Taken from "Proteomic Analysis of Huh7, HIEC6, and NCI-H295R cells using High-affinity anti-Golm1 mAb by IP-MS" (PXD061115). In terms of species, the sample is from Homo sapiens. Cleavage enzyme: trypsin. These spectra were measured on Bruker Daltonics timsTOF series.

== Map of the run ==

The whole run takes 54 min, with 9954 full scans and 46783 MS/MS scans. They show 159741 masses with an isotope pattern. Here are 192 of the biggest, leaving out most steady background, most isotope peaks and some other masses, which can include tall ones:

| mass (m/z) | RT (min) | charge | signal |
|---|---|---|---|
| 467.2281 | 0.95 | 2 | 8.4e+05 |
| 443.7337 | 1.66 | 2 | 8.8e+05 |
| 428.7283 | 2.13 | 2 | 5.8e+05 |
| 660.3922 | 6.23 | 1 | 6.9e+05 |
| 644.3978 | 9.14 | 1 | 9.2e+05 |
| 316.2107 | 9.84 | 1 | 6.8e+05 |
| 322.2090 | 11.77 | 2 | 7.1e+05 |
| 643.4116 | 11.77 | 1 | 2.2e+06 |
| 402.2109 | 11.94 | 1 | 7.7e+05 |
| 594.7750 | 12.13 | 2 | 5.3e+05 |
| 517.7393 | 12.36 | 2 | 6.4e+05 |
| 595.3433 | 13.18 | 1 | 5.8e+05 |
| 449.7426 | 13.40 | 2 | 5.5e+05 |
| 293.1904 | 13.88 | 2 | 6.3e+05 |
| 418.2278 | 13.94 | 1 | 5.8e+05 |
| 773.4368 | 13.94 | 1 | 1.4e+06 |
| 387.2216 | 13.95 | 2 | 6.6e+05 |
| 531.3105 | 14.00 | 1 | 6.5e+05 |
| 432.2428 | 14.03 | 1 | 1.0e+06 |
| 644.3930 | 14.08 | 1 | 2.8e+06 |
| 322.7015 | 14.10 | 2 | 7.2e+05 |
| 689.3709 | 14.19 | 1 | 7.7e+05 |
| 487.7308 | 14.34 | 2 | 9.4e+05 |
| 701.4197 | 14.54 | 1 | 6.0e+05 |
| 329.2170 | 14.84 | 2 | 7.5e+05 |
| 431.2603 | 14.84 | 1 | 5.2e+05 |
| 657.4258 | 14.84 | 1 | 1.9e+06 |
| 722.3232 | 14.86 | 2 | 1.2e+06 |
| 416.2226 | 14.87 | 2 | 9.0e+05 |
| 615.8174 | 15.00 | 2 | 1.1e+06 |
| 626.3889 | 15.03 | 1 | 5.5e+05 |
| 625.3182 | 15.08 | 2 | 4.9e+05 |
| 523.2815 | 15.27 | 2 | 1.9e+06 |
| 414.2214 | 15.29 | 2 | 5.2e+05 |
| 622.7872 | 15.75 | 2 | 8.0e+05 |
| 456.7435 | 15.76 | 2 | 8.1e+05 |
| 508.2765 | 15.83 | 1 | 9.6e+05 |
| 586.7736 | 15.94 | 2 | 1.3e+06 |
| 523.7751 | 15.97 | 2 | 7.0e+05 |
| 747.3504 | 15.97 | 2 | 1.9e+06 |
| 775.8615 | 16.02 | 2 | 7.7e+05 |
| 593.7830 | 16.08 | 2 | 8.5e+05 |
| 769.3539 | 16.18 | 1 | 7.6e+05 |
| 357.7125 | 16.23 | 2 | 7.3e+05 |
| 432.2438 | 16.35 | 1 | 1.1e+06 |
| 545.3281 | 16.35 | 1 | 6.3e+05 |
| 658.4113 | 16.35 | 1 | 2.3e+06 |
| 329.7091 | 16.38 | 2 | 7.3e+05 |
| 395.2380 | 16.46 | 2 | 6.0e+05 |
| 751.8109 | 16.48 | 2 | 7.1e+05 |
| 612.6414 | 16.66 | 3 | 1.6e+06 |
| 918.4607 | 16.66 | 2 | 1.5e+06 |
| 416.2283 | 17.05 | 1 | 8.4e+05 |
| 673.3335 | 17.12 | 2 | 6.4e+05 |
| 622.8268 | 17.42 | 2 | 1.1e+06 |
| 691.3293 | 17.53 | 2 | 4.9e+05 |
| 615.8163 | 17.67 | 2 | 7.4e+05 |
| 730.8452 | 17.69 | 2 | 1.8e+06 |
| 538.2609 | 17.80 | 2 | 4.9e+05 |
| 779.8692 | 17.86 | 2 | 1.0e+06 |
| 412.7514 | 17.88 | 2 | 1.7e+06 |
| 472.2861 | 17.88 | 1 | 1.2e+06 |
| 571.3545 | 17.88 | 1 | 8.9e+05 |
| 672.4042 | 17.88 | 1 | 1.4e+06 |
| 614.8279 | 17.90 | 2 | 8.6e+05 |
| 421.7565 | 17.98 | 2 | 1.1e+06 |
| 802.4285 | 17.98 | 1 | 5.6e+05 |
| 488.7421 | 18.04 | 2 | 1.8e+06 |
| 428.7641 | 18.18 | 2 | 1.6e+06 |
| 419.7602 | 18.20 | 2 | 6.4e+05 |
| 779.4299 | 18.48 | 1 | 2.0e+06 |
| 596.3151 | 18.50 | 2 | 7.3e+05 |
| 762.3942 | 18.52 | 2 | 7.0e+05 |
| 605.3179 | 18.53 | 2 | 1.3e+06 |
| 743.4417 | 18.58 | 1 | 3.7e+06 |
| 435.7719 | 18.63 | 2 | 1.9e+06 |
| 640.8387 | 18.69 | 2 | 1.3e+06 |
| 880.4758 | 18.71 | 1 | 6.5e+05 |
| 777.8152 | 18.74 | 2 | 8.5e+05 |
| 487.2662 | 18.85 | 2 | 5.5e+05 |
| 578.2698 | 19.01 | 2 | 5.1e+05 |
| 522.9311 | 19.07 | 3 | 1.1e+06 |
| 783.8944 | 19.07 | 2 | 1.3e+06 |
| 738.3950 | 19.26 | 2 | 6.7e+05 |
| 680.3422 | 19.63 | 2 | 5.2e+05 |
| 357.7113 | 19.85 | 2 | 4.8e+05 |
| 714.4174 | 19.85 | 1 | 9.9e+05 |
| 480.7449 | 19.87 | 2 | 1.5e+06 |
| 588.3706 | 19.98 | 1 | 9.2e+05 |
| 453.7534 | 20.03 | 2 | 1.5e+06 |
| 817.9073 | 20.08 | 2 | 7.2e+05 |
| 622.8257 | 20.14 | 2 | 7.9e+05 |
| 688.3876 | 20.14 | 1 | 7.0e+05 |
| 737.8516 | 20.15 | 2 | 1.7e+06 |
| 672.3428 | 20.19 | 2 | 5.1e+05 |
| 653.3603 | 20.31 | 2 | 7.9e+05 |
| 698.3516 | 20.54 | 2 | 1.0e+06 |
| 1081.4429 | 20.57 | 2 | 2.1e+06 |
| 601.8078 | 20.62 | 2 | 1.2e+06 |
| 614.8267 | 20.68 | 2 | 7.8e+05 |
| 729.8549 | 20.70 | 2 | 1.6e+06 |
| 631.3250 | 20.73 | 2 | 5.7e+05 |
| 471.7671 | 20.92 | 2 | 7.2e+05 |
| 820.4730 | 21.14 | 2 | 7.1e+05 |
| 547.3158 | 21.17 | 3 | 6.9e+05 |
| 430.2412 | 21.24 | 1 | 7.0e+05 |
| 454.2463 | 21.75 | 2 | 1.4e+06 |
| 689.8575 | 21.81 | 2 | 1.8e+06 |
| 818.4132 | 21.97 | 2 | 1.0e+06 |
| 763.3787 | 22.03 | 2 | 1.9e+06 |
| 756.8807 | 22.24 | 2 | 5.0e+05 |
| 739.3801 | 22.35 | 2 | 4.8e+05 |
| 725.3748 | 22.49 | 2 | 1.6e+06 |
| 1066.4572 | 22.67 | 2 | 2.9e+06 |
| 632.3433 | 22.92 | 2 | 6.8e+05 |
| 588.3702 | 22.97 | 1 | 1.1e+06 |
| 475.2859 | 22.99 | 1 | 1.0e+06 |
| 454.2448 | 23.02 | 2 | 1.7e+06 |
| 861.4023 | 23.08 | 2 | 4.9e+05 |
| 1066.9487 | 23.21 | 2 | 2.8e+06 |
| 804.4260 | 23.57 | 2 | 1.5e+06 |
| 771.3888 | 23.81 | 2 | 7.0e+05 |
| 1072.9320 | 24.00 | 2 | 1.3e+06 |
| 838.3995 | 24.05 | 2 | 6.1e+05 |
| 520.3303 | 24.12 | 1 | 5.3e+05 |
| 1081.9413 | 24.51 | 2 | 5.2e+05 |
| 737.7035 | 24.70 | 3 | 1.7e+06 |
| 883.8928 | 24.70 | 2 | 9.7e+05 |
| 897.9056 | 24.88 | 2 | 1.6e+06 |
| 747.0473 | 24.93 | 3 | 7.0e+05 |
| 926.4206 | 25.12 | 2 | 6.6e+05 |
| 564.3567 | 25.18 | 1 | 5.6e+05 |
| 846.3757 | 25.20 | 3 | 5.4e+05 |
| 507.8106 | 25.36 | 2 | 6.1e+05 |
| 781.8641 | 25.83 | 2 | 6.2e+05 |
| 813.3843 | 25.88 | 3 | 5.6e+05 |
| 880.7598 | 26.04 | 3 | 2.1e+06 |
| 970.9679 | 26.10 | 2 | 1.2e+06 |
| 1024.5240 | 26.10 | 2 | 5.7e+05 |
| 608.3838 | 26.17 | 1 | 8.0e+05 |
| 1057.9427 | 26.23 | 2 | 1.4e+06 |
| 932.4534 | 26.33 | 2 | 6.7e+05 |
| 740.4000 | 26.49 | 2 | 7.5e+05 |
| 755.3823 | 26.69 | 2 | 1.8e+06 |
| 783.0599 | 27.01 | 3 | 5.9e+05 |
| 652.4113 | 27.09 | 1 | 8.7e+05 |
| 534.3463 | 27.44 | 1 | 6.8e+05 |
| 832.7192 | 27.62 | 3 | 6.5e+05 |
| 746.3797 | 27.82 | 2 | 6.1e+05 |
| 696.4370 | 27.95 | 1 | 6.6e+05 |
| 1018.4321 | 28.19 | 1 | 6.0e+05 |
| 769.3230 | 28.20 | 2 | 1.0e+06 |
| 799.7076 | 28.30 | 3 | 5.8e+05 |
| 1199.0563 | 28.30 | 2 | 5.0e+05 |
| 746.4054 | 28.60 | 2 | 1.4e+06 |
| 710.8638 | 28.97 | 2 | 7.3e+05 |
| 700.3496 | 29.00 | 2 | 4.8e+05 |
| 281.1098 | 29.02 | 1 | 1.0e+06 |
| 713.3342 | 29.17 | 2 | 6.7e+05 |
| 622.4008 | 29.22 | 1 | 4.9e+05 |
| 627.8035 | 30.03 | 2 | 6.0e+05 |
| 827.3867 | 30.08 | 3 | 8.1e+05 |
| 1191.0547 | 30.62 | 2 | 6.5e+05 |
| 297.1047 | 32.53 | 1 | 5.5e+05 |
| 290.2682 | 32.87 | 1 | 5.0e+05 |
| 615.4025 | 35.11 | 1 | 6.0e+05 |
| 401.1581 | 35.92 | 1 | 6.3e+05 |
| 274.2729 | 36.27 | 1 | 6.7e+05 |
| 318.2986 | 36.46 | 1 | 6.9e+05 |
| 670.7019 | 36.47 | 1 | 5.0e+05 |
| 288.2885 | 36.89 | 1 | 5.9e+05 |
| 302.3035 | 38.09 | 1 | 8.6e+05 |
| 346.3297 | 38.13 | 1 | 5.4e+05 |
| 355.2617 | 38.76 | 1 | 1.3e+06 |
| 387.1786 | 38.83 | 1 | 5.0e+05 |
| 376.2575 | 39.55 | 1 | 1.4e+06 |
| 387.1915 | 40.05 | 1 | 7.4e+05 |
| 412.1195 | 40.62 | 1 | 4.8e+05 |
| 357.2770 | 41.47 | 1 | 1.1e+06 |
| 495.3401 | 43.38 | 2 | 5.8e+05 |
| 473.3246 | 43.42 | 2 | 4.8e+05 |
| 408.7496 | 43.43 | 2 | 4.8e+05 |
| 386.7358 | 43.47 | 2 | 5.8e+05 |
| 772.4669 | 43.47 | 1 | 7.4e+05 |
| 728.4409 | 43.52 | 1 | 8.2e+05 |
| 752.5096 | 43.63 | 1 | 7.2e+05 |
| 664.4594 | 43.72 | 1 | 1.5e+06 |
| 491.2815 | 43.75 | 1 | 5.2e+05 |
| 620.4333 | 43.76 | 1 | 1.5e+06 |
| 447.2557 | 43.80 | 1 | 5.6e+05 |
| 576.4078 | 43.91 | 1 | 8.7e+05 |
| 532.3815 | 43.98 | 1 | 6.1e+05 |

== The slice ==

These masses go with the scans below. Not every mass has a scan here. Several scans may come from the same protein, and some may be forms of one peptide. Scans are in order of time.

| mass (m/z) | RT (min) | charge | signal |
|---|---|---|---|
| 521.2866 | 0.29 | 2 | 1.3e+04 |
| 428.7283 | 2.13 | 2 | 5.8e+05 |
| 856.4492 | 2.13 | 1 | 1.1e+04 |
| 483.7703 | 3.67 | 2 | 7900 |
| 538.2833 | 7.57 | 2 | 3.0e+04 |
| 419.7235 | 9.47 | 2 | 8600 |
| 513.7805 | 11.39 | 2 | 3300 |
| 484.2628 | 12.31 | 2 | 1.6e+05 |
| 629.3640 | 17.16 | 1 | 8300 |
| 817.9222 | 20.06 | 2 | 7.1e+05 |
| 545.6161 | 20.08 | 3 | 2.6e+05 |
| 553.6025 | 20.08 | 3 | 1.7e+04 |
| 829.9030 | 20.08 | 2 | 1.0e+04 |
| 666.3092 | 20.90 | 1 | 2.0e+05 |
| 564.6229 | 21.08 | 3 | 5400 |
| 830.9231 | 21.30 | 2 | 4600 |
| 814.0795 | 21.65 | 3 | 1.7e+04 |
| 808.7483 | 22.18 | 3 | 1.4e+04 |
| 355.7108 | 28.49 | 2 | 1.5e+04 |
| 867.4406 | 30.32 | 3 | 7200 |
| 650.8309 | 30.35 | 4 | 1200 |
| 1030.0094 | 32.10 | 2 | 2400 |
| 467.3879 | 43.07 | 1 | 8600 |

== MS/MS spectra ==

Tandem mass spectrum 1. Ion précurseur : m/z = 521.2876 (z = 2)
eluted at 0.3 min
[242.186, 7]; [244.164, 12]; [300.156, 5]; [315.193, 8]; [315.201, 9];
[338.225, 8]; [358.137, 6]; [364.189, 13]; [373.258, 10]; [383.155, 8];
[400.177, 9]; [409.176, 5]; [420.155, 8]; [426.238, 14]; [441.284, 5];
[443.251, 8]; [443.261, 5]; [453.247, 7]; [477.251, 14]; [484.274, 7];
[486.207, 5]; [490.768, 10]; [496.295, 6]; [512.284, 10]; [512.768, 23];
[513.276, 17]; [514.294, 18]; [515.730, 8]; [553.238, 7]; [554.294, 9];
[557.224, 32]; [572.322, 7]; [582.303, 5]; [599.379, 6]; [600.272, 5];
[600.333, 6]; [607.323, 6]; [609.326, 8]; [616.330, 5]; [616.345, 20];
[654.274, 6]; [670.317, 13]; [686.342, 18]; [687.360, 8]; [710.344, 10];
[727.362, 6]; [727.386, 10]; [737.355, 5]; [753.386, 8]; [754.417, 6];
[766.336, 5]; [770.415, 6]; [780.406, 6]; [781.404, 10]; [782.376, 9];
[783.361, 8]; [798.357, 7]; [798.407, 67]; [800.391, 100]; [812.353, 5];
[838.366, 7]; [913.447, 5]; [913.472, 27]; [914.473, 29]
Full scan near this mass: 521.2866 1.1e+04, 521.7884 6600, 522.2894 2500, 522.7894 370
Proposed peptide: KLND(cam)AQAPK, probability 0.90
Protein: Immunoglobulin G-binding protein A (spa, P38507, Staphylococcus aureus), a common contaminant
Annotated peaks:
244.164 → y2
315.201 → y3
443.261 → y4
514.294 → y5
686.342 → y6
800.391 → y7
913.472 → y8
242.186 → b2
300.156 → b5++
727.362 → b6
364.189 → b6++
798.407 → b7
426.238 → y4-NH3
782.376 → y7-H2O
783.361 → y7-NH3
710.344 → b6-NH3
780.406 → b7-H2O
770.415 → a7
512.284 → prec-H2O++
512.768 → prec-NH3++
914.473 → y8 isotope

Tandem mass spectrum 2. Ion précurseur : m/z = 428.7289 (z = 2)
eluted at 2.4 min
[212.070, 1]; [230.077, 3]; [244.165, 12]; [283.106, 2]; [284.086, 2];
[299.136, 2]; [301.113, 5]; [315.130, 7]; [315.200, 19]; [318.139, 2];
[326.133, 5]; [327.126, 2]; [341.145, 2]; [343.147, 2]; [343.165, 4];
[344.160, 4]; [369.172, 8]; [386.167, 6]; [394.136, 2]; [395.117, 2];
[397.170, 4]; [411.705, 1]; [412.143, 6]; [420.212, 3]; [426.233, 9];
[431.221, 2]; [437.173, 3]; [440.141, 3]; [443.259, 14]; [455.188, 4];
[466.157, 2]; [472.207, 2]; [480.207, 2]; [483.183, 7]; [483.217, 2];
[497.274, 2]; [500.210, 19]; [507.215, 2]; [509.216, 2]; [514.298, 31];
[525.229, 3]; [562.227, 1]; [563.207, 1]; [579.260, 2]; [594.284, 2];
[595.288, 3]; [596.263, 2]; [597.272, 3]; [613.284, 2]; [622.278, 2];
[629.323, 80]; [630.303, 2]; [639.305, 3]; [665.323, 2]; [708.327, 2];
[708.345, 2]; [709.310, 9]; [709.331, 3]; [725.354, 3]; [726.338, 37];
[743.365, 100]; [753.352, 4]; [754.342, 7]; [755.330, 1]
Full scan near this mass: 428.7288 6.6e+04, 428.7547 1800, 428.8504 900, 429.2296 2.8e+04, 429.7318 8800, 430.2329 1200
Relative to scan 1, this peptide measures about 185.12 Da lighter. Recurring here: scan 1's y2, y3, y4 and y5. Moved by the same mass: that scan's b7 to 613.284 (b6 here).
Proposed peptide: LNDAQAPK, probability 0.99
Protein: Immunoglobulin G-binding protein A (spa, P38507, Staphylococcus aureus), a common contaminant
Annotated peaks:
244.165 → y2
315.200 → y3
443.259 → y4
514.298 → y5
629.323 → y6
743.365 → y7
343.165 → b3
613.284 → b6
426.233 → y4-NH3
497.274 → y5-NH3
725.354 → y7-H2O
726.338 → y7-NH3
326.133 → b3-NH3
397.170 → b4-NH3
525.229 → b5-NH3
595.288 → b6-H2O
596.263 → b6-NH3
420.212 → prec-NH3++
230.077 → int ND
301.113 → int NDA
315.130 → int DAQ
386.167 → int DAQA

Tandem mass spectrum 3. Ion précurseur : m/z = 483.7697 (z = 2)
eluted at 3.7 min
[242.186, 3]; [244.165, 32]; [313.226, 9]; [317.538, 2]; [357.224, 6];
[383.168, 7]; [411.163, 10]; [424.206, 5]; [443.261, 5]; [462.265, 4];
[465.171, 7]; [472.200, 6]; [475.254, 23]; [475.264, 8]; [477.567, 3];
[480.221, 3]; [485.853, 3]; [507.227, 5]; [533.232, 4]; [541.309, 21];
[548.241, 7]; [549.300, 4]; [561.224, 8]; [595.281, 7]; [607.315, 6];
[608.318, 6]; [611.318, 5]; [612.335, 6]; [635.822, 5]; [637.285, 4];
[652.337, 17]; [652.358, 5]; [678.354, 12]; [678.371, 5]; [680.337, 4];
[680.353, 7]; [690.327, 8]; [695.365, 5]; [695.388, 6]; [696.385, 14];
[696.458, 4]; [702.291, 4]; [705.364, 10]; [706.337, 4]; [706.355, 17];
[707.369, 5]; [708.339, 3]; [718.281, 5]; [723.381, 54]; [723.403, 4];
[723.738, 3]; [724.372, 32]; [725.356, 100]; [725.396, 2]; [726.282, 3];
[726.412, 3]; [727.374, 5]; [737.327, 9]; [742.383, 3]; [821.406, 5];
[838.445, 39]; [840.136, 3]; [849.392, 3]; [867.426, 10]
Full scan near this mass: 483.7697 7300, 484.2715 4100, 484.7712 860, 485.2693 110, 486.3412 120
Compared with scan 1, this peptide measures about 75.04 Da lighter. Shared peaks include scan 1's b2, y2 and y4. Moved by the same mass: scan 1's b6 to 652.337, b7 to 723.381, y6 to 611.318, y7 to 725.356, y8 to 838.445.
Proposed peptide: KLND(-h2o)AQAPK, probability 0.85
Protein: Immunoglobulin G-binding protein A (spa, P38507, Staphylococcus aureus), a common contaminant
Annotated peaks:
244.165 → y2
443.261 → y4
611.318 → y6
725.356 → y7
838.445 → y8
242.186 → b2
652.337 → b6
723.381 → b7
708.339 → y7-NH3
821.406 → y8-NH3
705.364 → b7-H2O
706.355 → b7-NH3
475.254 → prec-NH3++
411.163 → int ND(-h2o)AQ

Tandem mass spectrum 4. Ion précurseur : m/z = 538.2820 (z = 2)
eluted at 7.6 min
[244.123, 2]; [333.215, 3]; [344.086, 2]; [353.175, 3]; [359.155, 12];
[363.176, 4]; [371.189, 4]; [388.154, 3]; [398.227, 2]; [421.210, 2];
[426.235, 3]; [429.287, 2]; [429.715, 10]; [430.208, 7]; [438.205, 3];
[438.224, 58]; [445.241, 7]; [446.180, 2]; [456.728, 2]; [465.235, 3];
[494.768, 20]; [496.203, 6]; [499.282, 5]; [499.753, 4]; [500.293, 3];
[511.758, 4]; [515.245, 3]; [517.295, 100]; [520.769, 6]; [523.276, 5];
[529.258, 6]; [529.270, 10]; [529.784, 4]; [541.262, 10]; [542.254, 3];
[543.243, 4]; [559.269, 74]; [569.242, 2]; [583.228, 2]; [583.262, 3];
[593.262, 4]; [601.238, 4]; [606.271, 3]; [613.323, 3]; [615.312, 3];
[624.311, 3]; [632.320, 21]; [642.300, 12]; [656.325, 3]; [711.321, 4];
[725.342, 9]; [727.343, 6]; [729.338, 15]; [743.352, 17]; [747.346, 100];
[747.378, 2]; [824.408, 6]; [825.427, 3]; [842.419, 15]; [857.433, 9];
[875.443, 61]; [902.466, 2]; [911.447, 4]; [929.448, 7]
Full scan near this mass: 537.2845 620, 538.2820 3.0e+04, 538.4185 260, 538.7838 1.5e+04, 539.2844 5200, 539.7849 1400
Proposed peptide: SLKDDPSVSK, probability 0.99
Protein: Immunoglobulin G-binding protein A (spa, P38507, Staphylococcus aureus), a common contaminant
Annotated peaks:
333.215 → y3
517.295 → y5
632.320 → y6
747.346 → y7
875.443 → y8
438.224 → y8++
494.768 → y9++
559.269 → b5
656.325 → b6
743.352 → b7
842.419 → b8
929.448 → b9
499.282 → y5-H2O
729.338 → y7-H2O
857.433 → y8-H2O
429.715 → y8-NH3++
426.235 → b4-H2O
541.262 → b5-H2O
725.342 → b7-H2O
363.176 → b7-H2O++
824.408 → b8-H2O
911.447 → b9-H2O
359.155 → int KDD
371.189 → int PSVS

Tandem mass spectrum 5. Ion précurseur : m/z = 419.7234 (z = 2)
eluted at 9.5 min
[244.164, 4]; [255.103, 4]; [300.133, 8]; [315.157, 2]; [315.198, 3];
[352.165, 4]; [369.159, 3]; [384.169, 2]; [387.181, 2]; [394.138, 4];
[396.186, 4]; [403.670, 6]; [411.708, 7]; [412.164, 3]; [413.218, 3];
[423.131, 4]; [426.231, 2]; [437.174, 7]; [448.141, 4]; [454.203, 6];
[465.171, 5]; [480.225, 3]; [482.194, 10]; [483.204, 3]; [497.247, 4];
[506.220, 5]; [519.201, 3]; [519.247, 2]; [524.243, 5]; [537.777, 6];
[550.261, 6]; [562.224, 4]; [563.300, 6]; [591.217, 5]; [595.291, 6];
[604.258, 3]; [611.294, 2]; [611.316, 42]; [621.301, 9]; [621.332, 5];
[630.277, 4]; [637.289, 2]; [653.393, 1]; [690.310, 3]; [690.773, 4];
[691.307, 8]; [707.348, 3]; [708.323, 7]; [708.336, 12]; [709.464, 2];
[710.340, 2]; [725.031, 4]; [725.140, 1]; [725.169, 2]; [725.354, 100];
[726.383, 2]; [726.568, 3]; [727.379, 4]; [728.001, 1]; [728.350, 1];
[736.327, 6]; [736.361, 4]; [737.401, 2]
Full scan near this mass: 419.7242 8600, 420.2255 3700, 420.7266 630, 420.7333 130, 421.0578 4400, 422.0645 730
Against scan 2, this peptide measures about 18.01 Da lighter. Recurring here: scan 2's y2 and y3. Shifted by that mass: scan 2's y6 to 611.316, y7 to 725.354.
Proposed peptide: LND(-h2o)AQAPK, probability 0.90
Protein: Immunoglobulin G-binding protein A (spa, P38507, Staphylococcus aureus), a common contaminant
Annotated peaks:
244.164 → y2
315.198 → y3
611.316 → y6
725.354 → y7
396.186 → b4
524.243 → b5
426.231 → y4-NH3
707.348 → y7-H2O
708.336 → y7-NH3

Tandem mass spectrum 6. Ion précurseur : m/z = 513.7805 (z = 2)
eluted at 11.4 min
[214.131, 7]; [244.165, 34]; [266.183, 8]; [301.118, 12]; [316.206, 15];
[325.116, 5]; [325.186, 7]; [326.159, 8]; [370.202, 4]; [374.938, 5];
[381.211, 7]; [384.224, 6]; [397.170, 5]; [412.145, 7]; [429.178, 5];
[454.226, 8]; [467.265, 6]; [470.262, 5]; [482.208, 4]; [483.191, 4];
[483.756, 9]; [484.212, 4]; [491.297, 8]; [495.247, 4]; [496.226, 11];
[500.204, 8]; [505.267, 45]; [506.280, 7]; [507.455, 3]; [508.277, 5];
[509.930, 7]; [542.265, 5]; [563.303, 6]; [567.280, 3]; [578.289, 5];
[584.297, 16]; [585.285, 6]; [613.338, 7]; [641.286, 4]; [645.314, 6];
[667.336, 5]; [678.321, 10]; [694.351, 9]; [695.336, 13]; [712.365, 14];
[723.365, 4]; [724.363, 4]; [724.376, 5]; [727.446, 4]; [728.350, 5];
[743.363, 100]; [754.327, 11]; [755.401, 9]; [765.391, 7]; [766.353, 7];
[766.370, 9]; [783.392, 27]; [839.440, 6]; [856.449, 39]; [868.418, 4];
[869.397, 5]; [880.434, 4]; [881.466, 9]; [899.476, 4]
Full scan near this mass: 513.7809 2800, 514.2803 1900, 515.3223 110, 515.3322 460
Relative to scan 3, this peptide measures about 60.02 Da heavier. Recurring here: that scan's y2. Moved by the same mass: that scan's b6 to 712.365, b7 to 783.392.
Proposed peptide: (ac)-KLNDAQAPK, probability 0.55
Protein: Immunoglobulin G-binding protein A (spa, P38507, Staphylococcus aureus), a common contaminant, if the peptide is right
Annotated peaks:
244.165 → y2
743.363 → y7
856.449 → y8
584.297 → b5
712.365 → b6
783.392 → b7
880.434 → b8
839.440 → y8-NH3
266.183 → b2-H2O
381.211 → b3-NH3
495.247 → b4-H2O
567.280 → b5-NH3
694.351 → b6-H2O
695.336 → b6-NH3
765.391 → b7-H2O
766.370 → b7-NH3
755.401 → a7
505.267 → prec-NH3++

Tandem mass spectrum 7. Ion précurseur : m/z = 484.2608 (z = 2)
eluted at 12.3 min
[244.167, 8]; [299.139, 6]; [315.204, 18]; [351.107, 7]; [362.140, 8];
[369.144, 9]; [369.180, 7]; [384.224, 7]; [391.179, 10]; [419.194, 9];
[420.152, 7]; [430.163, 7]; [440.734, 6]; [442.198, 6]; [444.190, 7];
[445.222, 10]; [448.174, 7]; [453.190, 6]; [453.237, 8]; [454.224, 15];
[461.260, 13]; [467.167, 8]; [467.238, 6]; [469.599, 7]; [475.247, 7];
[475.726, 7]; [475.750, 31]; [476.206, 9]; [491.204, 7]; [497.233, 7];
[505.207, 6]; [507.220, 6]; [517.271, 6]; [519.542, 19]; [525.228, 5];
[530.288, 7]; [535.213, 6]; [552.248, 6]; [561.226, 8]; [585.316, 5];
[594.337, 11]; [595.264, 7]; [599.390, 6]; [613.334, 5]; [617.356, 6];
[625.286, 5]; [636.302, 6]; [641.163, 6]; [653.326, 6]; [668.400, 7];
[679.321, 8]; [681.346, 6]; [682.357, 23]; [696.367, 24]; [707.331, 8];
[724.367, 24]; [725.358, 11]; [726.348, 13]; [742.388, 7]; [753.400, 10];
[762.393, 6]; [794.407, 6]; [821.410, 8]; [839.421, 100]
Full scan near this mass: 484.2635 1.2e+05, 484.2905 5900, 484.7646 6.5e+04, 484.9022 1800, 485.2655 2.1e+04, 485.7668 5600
Proposed peptide: KLN(-nh3)DAQAPK, probability 0.45; KLNDAQ(-nh3)APK, probability 0.20
Protein: Immunoglobulin G-binding protein A (spa, P38507, Staphylococcus aureus), a common contaminant, if the peptide is right
Annotated peaks under the best match:
244.167 → y2
315.204 → y3
726.348 → y7
839.421 → y8
454.224 → b4
653.326 → b6
724.367 → b7
821.410 → b8
636.302 → b6-NH3
707.331 → b7-NH3
696.367 → a7
475.750 → prec-NH3++

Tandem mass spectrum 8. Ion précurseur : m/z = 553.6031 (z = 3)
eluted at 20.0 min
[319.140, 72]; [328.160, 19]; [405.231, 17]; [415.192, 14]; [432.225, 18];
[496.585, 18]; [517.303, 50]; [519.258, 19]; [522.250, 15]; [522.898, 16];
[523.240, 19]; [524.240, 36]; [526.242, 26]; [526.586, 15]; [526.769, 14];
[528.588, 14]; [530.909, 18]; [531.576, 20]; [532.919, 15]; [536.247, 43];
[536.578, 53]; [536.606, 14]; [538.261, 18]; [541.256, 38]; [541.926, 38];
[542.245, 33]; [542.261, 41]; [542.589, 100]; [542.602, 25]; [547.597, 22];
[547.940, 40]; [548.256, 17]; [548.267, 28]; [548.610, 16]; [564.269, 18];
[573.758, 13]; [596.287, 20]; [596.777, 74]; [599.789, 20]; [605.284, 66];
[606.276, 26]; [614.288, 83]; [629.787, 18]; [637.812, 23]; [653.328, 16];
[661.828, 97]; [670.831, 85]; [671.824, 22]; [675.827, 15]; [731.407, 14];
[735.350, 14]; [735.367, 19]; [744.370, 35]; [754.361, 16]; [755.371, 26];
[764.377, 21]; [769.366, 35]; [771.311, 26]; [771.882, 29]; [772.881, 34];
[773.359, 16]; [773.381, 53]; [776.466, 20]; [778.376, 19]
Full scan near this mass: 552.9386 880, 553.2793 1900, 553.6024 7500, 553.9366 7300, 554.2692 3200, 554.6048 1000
Proposed peptide: NGFIQSLKDDPSVSK with an aluminium ion in place of three protons (+23.958 Da); the site is not settled, probability 0.40
Protein: Immunoglobulin G-binding protein A (spa, P38507, Staphylococcus aureus), a common contaminant, if the peptide is right
Annotated peaks:
517.303 → y5
771.311 → y7
614.288 → y11++
670.831 → y12++
744.370 → y13++
496.585 → y13+++
772.881 → y14++
319.140 → b3
432.225 → b4
541.256 → y10-H2O++
605.284 → y11-H2O++
661.828 → y12-H2O++
735.367 → y13-H2O++
547.597 → prec-H2O+++
773.381 → y14++ isotope

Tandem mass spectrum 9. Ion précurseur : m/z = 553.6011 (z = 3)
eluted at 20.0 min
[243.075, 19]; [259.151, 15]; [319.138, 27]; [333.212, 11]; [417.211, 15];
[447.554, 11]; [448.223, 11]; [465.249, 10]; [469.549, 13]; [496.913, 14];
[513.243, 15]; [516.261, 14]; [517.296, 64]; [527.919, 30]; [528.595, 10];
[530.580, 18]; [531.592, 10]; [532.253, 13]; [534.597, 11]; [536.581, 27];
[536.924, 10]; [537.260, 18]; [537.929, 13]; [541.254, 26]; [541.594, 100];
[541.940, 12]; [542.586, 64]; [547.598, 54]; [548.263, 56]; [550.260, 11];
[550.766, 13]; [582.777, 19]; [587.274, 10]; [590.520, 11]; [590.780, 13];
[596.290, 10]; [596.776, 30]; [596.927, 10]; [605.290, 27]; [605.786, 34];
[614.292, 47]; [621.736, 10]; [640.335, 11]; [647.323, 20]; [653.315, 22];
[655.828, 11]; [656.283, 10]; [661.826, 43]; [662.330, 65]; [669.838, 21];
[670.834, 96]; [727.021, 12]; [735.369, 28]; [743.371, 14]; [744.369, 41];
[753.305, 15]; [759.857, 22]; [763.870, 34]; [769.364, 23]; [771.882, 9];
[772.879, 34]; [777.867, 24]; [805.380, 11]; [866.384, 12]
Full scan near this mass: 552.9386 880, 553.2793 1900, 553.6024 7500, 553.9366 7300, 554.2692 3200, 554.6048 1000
Proposed peptide: NGFIQSLKDDPSVSK with an aluminium ion in place of three protons (+23.958 Da); the site is not settled, probability 0.90
Protein: Immunoglobulin G-binding protein A (spa, P38507, Staphylococcus aureus), a common contaminant
Annotated peaks:
333.212 → y3
517.296 → y5
259.151 → y5++
656.283 → y6
550.260 → y10++
614.292 → y11++
670.834 → y12++
744.369 → y13++
772.879 → y14++
319.138 → b3
647.323 → b6
753.305 → y7-H2O
541.254 → y10-H2O++
605.290 → y11-H2O++
605.786 → y11-NH3++
661.826 → y12-H2O++
662.330 → y12-NH3++
735.369 → y13-H2O++
763.870 → y14-H2O++
743.371 → b7-NH3
547.598 → prec-H2O+++
550.766 → y10++ isotope

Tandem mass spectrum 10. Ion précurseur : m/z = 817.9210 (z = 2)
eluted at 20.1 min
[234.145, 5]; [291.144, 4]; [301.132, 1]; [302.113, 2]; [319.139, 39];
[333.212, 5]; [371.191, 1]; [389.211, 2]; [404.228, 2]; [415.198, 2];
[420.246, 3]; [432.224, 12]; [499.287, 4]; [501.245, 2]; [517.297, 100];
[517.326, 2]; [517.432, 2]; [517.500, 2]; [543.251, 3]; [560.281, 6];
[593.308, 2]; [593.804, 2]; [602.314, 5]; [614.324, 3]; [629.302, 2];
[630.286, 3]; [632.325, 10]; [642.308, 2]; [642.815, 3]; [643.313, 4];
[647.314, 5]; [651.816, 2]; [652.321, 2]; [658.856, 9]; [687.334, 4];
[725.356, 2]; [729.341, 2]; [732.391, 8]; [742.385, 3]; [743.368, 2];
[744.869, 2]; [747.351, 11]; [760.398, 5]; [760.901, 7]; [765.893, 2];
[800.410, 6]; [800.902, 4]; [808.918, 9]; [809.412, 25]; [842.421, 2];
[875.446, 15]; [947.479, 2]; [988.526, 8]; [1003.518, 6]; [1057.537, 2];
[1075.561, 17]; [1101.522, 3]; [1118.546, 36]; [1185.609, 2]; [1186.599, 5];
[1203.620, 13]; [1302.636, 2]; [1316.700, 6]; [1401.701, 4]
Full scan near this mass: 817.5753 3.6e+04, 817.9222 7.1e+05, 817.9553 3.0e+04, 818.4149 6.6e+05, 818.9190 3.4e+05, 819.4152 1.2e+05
Compared with scan 9, this peptide measures about 23.95 Da lighter. Recurring here: scan 9's b3, b6, y3 and y5. Moved by the same mass, divided by the ion's charge: scan 9's y6 to 632.325, y11++ to 602.314, y12++ to 658.856, y13++ to 732.391, y14++ to 760.901.
Proposed peptide: NGFIQSLKDDPSVSK, probability 0.99
Protein: Immunoglobulin G-binding protein A (spa, P38507, Staphylococcus aureus), a common contaminant
Annotated peaks:
234.145 → y2
333.212 → y3
420.246 → y4
517.297 → y5
632.325 → y6
747.351 → y7
875.446 → y8
988.526 → y9
1075.561 → y10
1203.620 → y11
602.314 → y11++
1316.700 → y12
658.856 → y12++
732.391 → y13++
760.901 → y14++
319.139 → b3
432.224 → b4
560.281 → b5
647.314 → b6
760.398 → b7
1003.518 → b9
1118.546 → b10
1302.636 → b12
651.816 → b12++
1401.701 → b13
744.869 → b14++
499.287 → y5-H2O
729.341 → y7-H2O
1185.609 → y11-H2O
1186.599 → y11-NH3
593.308 → y11-H2O++
593.804 → y11-NH3++
301.132 → b3-H2O
302.113 → b3-NH3
415.198 → b4-NH3
543.251 → b5-NH3
629.302 → b6-H2O
630.286 → b6-NH3
742.385 → b7-H2O
743.368 → b7-NH3
1101.522 → b10-NH3
642.815 → b12-H2O++
291.144 → a3
404.228 → a4
808.918 → prec-H2O++
809.412 → prec-NH3++
371.191 → int PSVS
643.313 → b12-H2O++ isotope
652.321 → b12++ isotope

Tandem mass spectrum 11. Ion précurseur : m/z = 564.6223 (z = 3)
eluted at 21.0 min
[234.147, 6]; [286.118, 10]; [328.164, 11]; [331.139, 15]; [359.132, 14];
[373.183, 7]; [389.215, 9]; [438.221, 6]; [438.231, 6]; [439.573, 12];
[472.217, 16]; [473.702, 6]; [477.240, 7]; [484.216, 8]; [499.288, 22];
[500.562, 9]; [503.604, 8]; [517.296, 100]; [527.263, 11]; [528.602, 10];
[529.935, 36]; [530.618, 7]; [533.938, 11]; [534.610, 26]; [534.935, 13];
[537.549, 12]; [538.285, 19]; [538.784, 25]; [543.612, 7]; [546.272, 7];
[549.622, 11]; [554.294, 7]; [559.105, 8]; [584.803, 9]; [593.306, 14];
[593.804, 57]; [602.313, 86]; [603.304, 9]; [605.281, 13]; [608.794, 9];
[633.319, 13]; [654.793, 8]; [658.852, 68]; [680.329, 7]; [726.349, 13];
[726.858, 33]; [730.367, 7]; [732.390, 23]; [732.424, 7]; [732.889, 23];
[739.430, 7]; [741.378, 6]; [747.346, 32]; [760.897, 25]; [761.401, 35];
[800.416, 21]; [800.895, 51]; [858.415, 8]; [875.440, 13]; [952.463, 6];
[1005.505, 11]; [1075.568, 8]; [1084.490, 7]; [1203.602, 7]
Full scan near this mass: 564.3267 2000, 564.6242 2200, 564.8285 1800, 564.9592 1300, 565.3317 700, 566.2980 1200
Proposed peptide: (cam)-NGFIQSLKDDPSVSK, probability 0.50
Protein: Immunoglobulin G-binding protein A (spa, P38507, Staphylococcus aureus), a common contaminant, if the peptide is right
Annotated peaks:
234.147 → y2
517.296 → y5
747.346 → y7
875.440 → y8
438.231 → y8++
1075.568 → y10
538.285 → y10++
1203.602 → y11
602.313 → y11++
658.852 → y12++
439.573 → y12+++
732.390 → y13++
760.897 → y14++
680.329 → b12++
499.288 → y5-H2O
858.415 → y8-NH3
593.306 → y11-H2O++
593.804 → y11-NH3++
359.132 → b3-NH3
472.217 → b4-NH3
389.215 → int FIQ
538.784 → y10++ isotope
732.889 → y13++ isotope
761.401 → y14++ isotope

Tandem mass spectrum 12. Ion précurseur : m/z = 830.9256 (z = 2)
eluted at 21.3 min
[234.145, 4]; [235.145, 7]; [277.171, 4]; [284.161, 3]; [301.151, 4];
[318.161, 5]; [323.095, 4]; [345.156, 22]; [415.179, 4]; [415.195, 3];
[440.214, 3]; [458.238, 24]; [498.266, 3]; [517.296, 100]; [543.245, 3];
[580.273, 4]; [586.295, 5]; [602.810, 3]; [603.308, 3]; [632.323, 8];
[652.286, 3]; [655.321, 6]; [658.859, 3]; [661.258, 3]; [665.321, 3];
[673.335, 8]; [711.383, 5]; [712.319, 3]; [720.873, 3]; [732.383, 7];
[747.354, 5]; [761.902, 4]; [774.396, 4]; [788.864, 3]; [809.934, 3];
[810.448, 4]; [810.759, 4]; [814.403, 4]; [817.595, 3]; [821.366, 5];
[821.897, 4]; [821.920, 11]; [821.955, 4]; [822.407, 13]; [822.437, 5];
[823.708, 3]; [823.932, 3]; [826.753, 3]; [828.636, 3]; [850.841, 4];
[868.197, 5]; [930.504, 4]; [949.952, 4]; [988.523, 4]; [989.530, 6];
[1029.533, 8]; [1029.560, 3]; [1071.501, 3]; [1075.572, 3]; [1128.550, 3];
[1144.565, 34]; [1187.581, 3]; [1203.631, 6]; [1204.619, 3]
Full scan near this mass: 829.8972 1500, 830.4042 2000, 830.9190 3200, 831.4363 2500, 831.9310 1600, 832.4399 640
Against scan 10, this peptide measures about 26.01 Da heavier. Shared peaks include scan 10's y5, y6, y7, y9, y10, y11, y12++ and y13++. Moved by the same mass: that scan's b3 to 345.156, b4 to 458.238, b5 to 586.295, b6 to 673.335, b9 to 1029.533.
Proposed peptide: (+26)-NGFIQSLKDDPSVSK, probability 0.90
Protein: Immunoglobulin G-binding protein A (spa, P38507, Staphylococcus aureus), a common contaminant
Annotated peaks:
234.145 → y2
517.296 → y5
632.323 → y6
747.354 → y7
988.523 → y9
1075.572 → y10
1203.631 → y11
658.859 → y12++
732.383 → y13++
345.156 → b3
458.238 → b4
586.295 → b5
673.335 → b6
1029.533 → b9
1144.565 → b10
655.321 → b6-H2O
821.920 → prec-H2O++
822.407 → prec-NH3++
284.161 → int PSV

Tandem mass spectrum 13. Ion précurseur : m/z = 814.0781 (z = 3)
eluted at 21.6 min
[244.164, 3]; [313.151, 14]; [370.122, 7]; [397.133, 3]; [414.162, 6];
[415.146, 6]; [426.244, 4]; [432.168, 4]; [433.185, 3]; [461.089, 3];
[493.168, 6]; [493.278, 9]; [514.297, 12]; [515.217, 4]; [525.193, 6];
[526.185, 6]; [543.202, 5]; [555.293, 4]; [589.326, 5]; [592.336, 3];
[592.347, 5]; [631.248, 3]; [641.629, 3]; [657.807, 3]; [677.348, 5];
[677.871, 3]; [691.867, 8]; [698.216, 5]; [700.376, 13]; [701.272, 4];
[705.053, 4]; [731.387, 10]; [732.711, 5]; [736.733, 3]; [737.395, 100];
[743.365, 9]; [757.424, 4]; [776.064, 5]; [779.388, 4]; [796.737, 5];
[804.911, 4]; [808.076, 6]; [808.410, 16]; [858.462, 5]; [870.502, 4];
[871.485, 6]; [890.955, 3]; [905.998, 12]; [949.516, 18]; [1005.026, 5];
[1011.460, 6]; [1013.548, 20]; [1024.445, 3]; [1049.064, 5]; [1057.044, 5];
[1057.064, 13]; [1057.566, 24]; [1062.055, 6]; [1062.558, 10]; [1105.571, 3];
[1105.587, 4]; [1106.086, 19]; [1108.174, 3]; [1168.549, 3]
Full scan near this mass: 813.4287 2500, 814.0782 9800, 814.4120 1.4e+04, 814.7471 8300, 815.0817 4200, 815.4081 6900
Proposed peptide: none found

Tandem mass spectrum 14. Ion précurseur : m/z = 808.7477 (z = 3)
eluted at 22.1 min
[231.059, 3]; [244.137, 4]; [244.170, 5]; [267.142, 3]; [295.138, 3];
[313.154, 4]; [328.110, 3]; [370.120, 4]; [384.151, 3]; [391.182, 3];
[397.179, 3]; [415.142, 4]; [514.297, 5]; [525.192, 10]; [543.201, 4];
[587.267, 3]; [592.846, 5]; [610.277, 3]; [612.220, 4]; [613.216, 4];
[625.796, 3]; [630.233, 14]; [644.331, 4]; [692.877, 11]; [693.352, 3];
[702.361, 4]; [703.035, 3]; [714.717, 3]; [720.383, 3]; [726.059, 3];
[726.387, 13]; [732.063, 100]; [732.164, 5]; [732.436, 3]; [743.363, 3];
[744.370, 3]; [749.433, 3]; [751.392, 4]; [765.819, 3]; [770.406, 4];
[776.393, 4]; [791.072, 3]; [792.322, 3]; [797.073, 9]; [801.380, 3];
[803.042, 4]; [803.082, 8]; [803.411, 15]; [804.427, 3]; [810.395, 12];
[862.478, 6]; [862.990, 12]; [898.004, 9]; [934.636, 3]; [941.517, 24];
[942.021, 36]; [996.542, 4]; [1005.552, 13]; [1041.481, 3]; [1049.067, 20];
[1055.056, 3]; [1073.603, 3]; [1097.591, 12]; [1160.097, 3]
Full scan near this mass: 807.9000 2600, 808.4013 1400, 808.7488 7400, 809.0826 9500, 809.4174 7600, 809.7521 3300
Proposed peptide: DDPSQSANLLAEAKKLNDAQAPK, probability 0.90
Protein: Immunoglobulin G-binding protein A (spa, P38507, Staphylococcus aureus), a common contaminant
Annotated peaks:
514.297 → y5
743.363 → y7
862.478 → y16++
898.004 → y17++
941.517 → y18++
1005.552 → y19++
1049.067 → y20++
1097.591 → y21++
732.063 → y21+++
770.406 → y22+++
231.059 → b2
328.110 → b3
415.142 → b4
543.201 → b5
630.233 → b6
1041.481 → b10
996.542 → y19-H2O++
525.192 → b5-H2O
612.220 → b6-H2O
613.216 → b6-NH3
776.393 → b15-NH3++
803.082 → prec-NH3+++
803.411 → prec-NH3+++ isotope
942.021 → y18++ isotope

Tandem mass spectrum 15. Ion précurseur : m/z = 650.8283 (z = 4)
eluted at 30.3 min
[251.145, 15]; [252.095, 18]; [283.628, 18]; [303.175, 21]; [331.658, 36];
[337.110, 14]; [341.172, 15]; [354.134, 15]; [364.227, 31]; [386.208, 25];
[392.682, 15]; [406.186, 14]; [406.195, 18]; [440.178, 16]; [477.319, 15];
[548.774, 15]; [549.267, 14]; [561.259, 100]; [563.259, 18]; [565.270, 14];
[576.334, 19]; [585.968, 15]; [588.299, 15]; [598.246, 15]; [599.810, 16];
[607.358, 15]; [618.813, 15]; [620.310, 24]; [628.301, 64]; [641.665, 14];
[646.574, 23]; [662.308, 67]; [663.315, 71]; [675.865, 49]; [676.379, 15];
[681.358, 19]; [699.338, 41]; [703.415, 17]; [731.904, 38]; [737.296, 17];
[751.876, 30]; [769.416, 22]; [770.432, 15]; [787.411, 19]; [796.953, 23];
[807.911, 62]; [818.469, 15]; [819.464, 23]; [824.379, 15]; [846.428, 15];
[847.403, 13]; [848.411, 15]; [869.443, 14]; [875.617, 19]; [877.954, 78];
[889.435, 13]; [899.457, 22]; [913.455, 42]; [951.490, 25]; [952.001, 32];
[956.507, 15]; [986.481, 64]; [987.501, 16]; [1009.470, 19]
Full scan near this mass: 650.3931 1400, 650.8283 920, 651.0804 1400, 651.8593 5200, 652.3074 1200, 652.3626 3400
Proposed peptide: KEQQNAFYEILHLPNLTEEQR, probability 0.99
Protein: Immunoglobulin G-binding protein A (spa, P38507, Staphylococcus aureus), a common contaminant
Annotated peaks:
303.175 → y2
561.259 → y4
662.308 → y5
331.658 → y5++
889.435 → y7
986.481 → y8
618.813 → y10++
731.904 → y12++
877.954 → y14++
951.490 → y15++
386.208 → b3
628.301 → b5
699.338 → b6
1009.470 → b8
807.911 → b13++
913.455 → b15++
787.411 → y13-H2O++
869.443 → y14-NH3++
341.172 → b6-H2O++
646.574 → prec-NH3++++
406.195 → int YEI
440.178 → int FYE
477.319 → int ILHL

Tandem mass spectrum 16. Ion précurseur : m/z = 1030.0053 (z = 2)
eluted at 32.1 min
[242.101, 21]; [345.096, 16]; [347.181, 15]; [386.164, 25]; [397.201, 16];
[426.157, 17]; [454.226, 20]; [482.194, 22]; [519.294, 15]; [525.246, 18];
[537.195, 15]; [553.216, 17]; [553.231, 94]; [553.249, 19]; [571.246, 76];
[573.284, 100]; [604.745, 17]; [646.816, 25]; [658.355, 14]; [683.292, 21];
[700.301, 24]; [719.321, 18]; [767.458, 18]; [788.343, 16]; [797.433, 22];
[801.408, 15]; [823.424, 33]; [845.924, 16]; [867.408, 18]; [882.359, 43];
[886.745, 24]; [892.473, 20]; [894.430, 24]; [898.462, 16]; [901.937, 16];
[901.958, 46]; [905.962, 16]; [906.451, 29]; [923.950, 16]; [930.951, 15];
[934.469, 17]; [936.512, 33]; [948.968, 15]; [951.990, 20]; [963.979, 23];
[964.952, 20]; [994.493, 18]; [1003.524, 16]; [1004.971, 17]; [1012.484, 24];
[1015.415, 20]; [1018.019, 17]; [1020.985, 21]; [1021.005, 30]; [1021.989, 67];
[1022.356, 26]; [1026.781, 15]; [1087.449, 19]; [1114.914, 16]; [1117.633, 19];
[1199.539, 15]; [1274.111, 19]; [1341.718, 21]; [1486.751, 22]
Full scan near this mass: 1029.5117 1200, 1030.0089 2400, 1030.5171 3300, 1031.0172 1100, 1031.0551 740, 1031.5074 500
Proposed peptide: EQQNAFYEILHLPNLTE, probability 0.80
Protein: Immunoglobulin G-binding protein A (spa, P38507, Staphylococcus aureus), a common contaminant, if the peptide is right
Annotated peaks:
573.284 → y5
823.424 → y7
936.512 → y8
1341.718 → y11
386.164 → b3
571.246 → b5
1486.751 → b12
905.962 → b15++
482.194 → b4-H2O
553.231 → b5-H2O
700.301 → b6-H2O
1021.005 → prec-H2O++

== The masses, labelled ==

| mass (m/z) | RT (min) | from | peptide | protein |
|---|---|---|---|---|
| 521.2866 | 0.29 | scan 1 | KLND(cam)AQAPK | spa of Staphylococcus aureus, a contaminant |
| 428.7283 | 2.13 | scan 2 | LNDAQAPK | spa of Staphylococcus aureus, a contaminant |
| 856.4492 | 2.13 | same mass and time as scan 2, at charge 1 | LNDAQAPK | spa of Staphylococcus aureus, a contaminant |
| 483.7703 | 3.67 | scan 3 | KLND(-h2o)AQAPK | spa of Staphylococcus aureus, a contaminant |
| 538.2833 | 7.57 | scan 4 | SLKDDPSVSK | spa of Staphylococcus aureus, a contaminant |
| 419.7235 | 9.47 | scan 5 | LND(-h2o)AQAPK | spa of Staphylococcus aureus, a contaminant |
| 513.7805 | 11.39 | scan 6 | (ac)-KLNDAQAPK (uncertain) | spa of Staphylococcus aureus, a contaminant, if the peptide is right |
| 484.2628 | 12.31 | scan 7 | KLN(-nh3)DAQAPK (only a guess) | spa of Staphylococcus aureus, a contaminant, if the peptide is right |
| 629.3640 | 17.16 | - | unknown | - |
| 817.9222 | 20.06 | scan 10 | NGFIQSLKDDPSVSK | spa of Staphylococcus aureus, a contaminant |
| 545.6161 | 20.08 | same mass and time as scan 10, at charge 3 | NGFIQSLKDDPSVSK | spa of Staphylococcus aureus, a contaminant |
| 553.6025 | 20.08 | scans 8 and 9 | NGFIQSLKDDPSVSK and an aluminium ion in place of three protons (+23.958 Da), position not fixed by the fragments | spa of Staphylococcus aureus, a contaminant |
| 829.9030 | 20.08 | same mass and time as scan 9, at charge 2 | NGFIQSLKDDPSVSK and an aluminium ion in place of three protons (+23.958 Da), position not fixed by the fragments | spa of Staphylococcus aureus, a contaminant |
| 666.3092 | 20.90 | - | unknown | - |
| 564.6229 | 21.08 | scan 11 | (cam)-NGFIQSLKDDPSVSK (only a guess) | spa of Staphylococcus aureus, a contaminant, if the peptide is right |
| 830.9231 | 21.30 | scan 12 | (+26)-NGFIQSLKDDPSVSK | spa of Staphylococcus aureus, a contaminant |
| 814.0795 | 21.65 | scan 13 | unknown | - |
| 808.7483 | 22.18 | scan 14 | DDPSQSANLLAEAKKLNDAQAPK | spa of Staphylococcus aureus, a contaminant |
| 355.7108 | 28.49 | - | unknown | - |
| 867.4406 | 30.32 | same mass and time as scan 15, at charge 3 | KEQQNAFYEILHLPNLTEEQR | spa of Staphylococcus aureus, a contaminant |
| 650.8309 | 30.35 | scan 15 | KEQQNAFYEILHLPNLTEEQR | spa of Staphylococcus aureus, a contaminant |
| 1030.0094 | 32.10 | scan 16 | EQQNAFYEILHLPNLTE (uncertain) | spa of Staphylococcus aureus, a contaminant, if the peptide is right |
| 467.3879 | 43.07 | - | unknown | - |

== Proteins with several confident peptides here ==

- Scans 1, 2, 3, 4, 5, 9, 10, 12, 14 and 15: 6 peptides of Immunoglobulin G-binding protein A (spa, P38507, Staphylococcus aureus), a common contaminant. These scans cover residues 247-269 and 276-311 of its 508 residues. Scans 6, 7, 8, 11 and 16 may belong here too.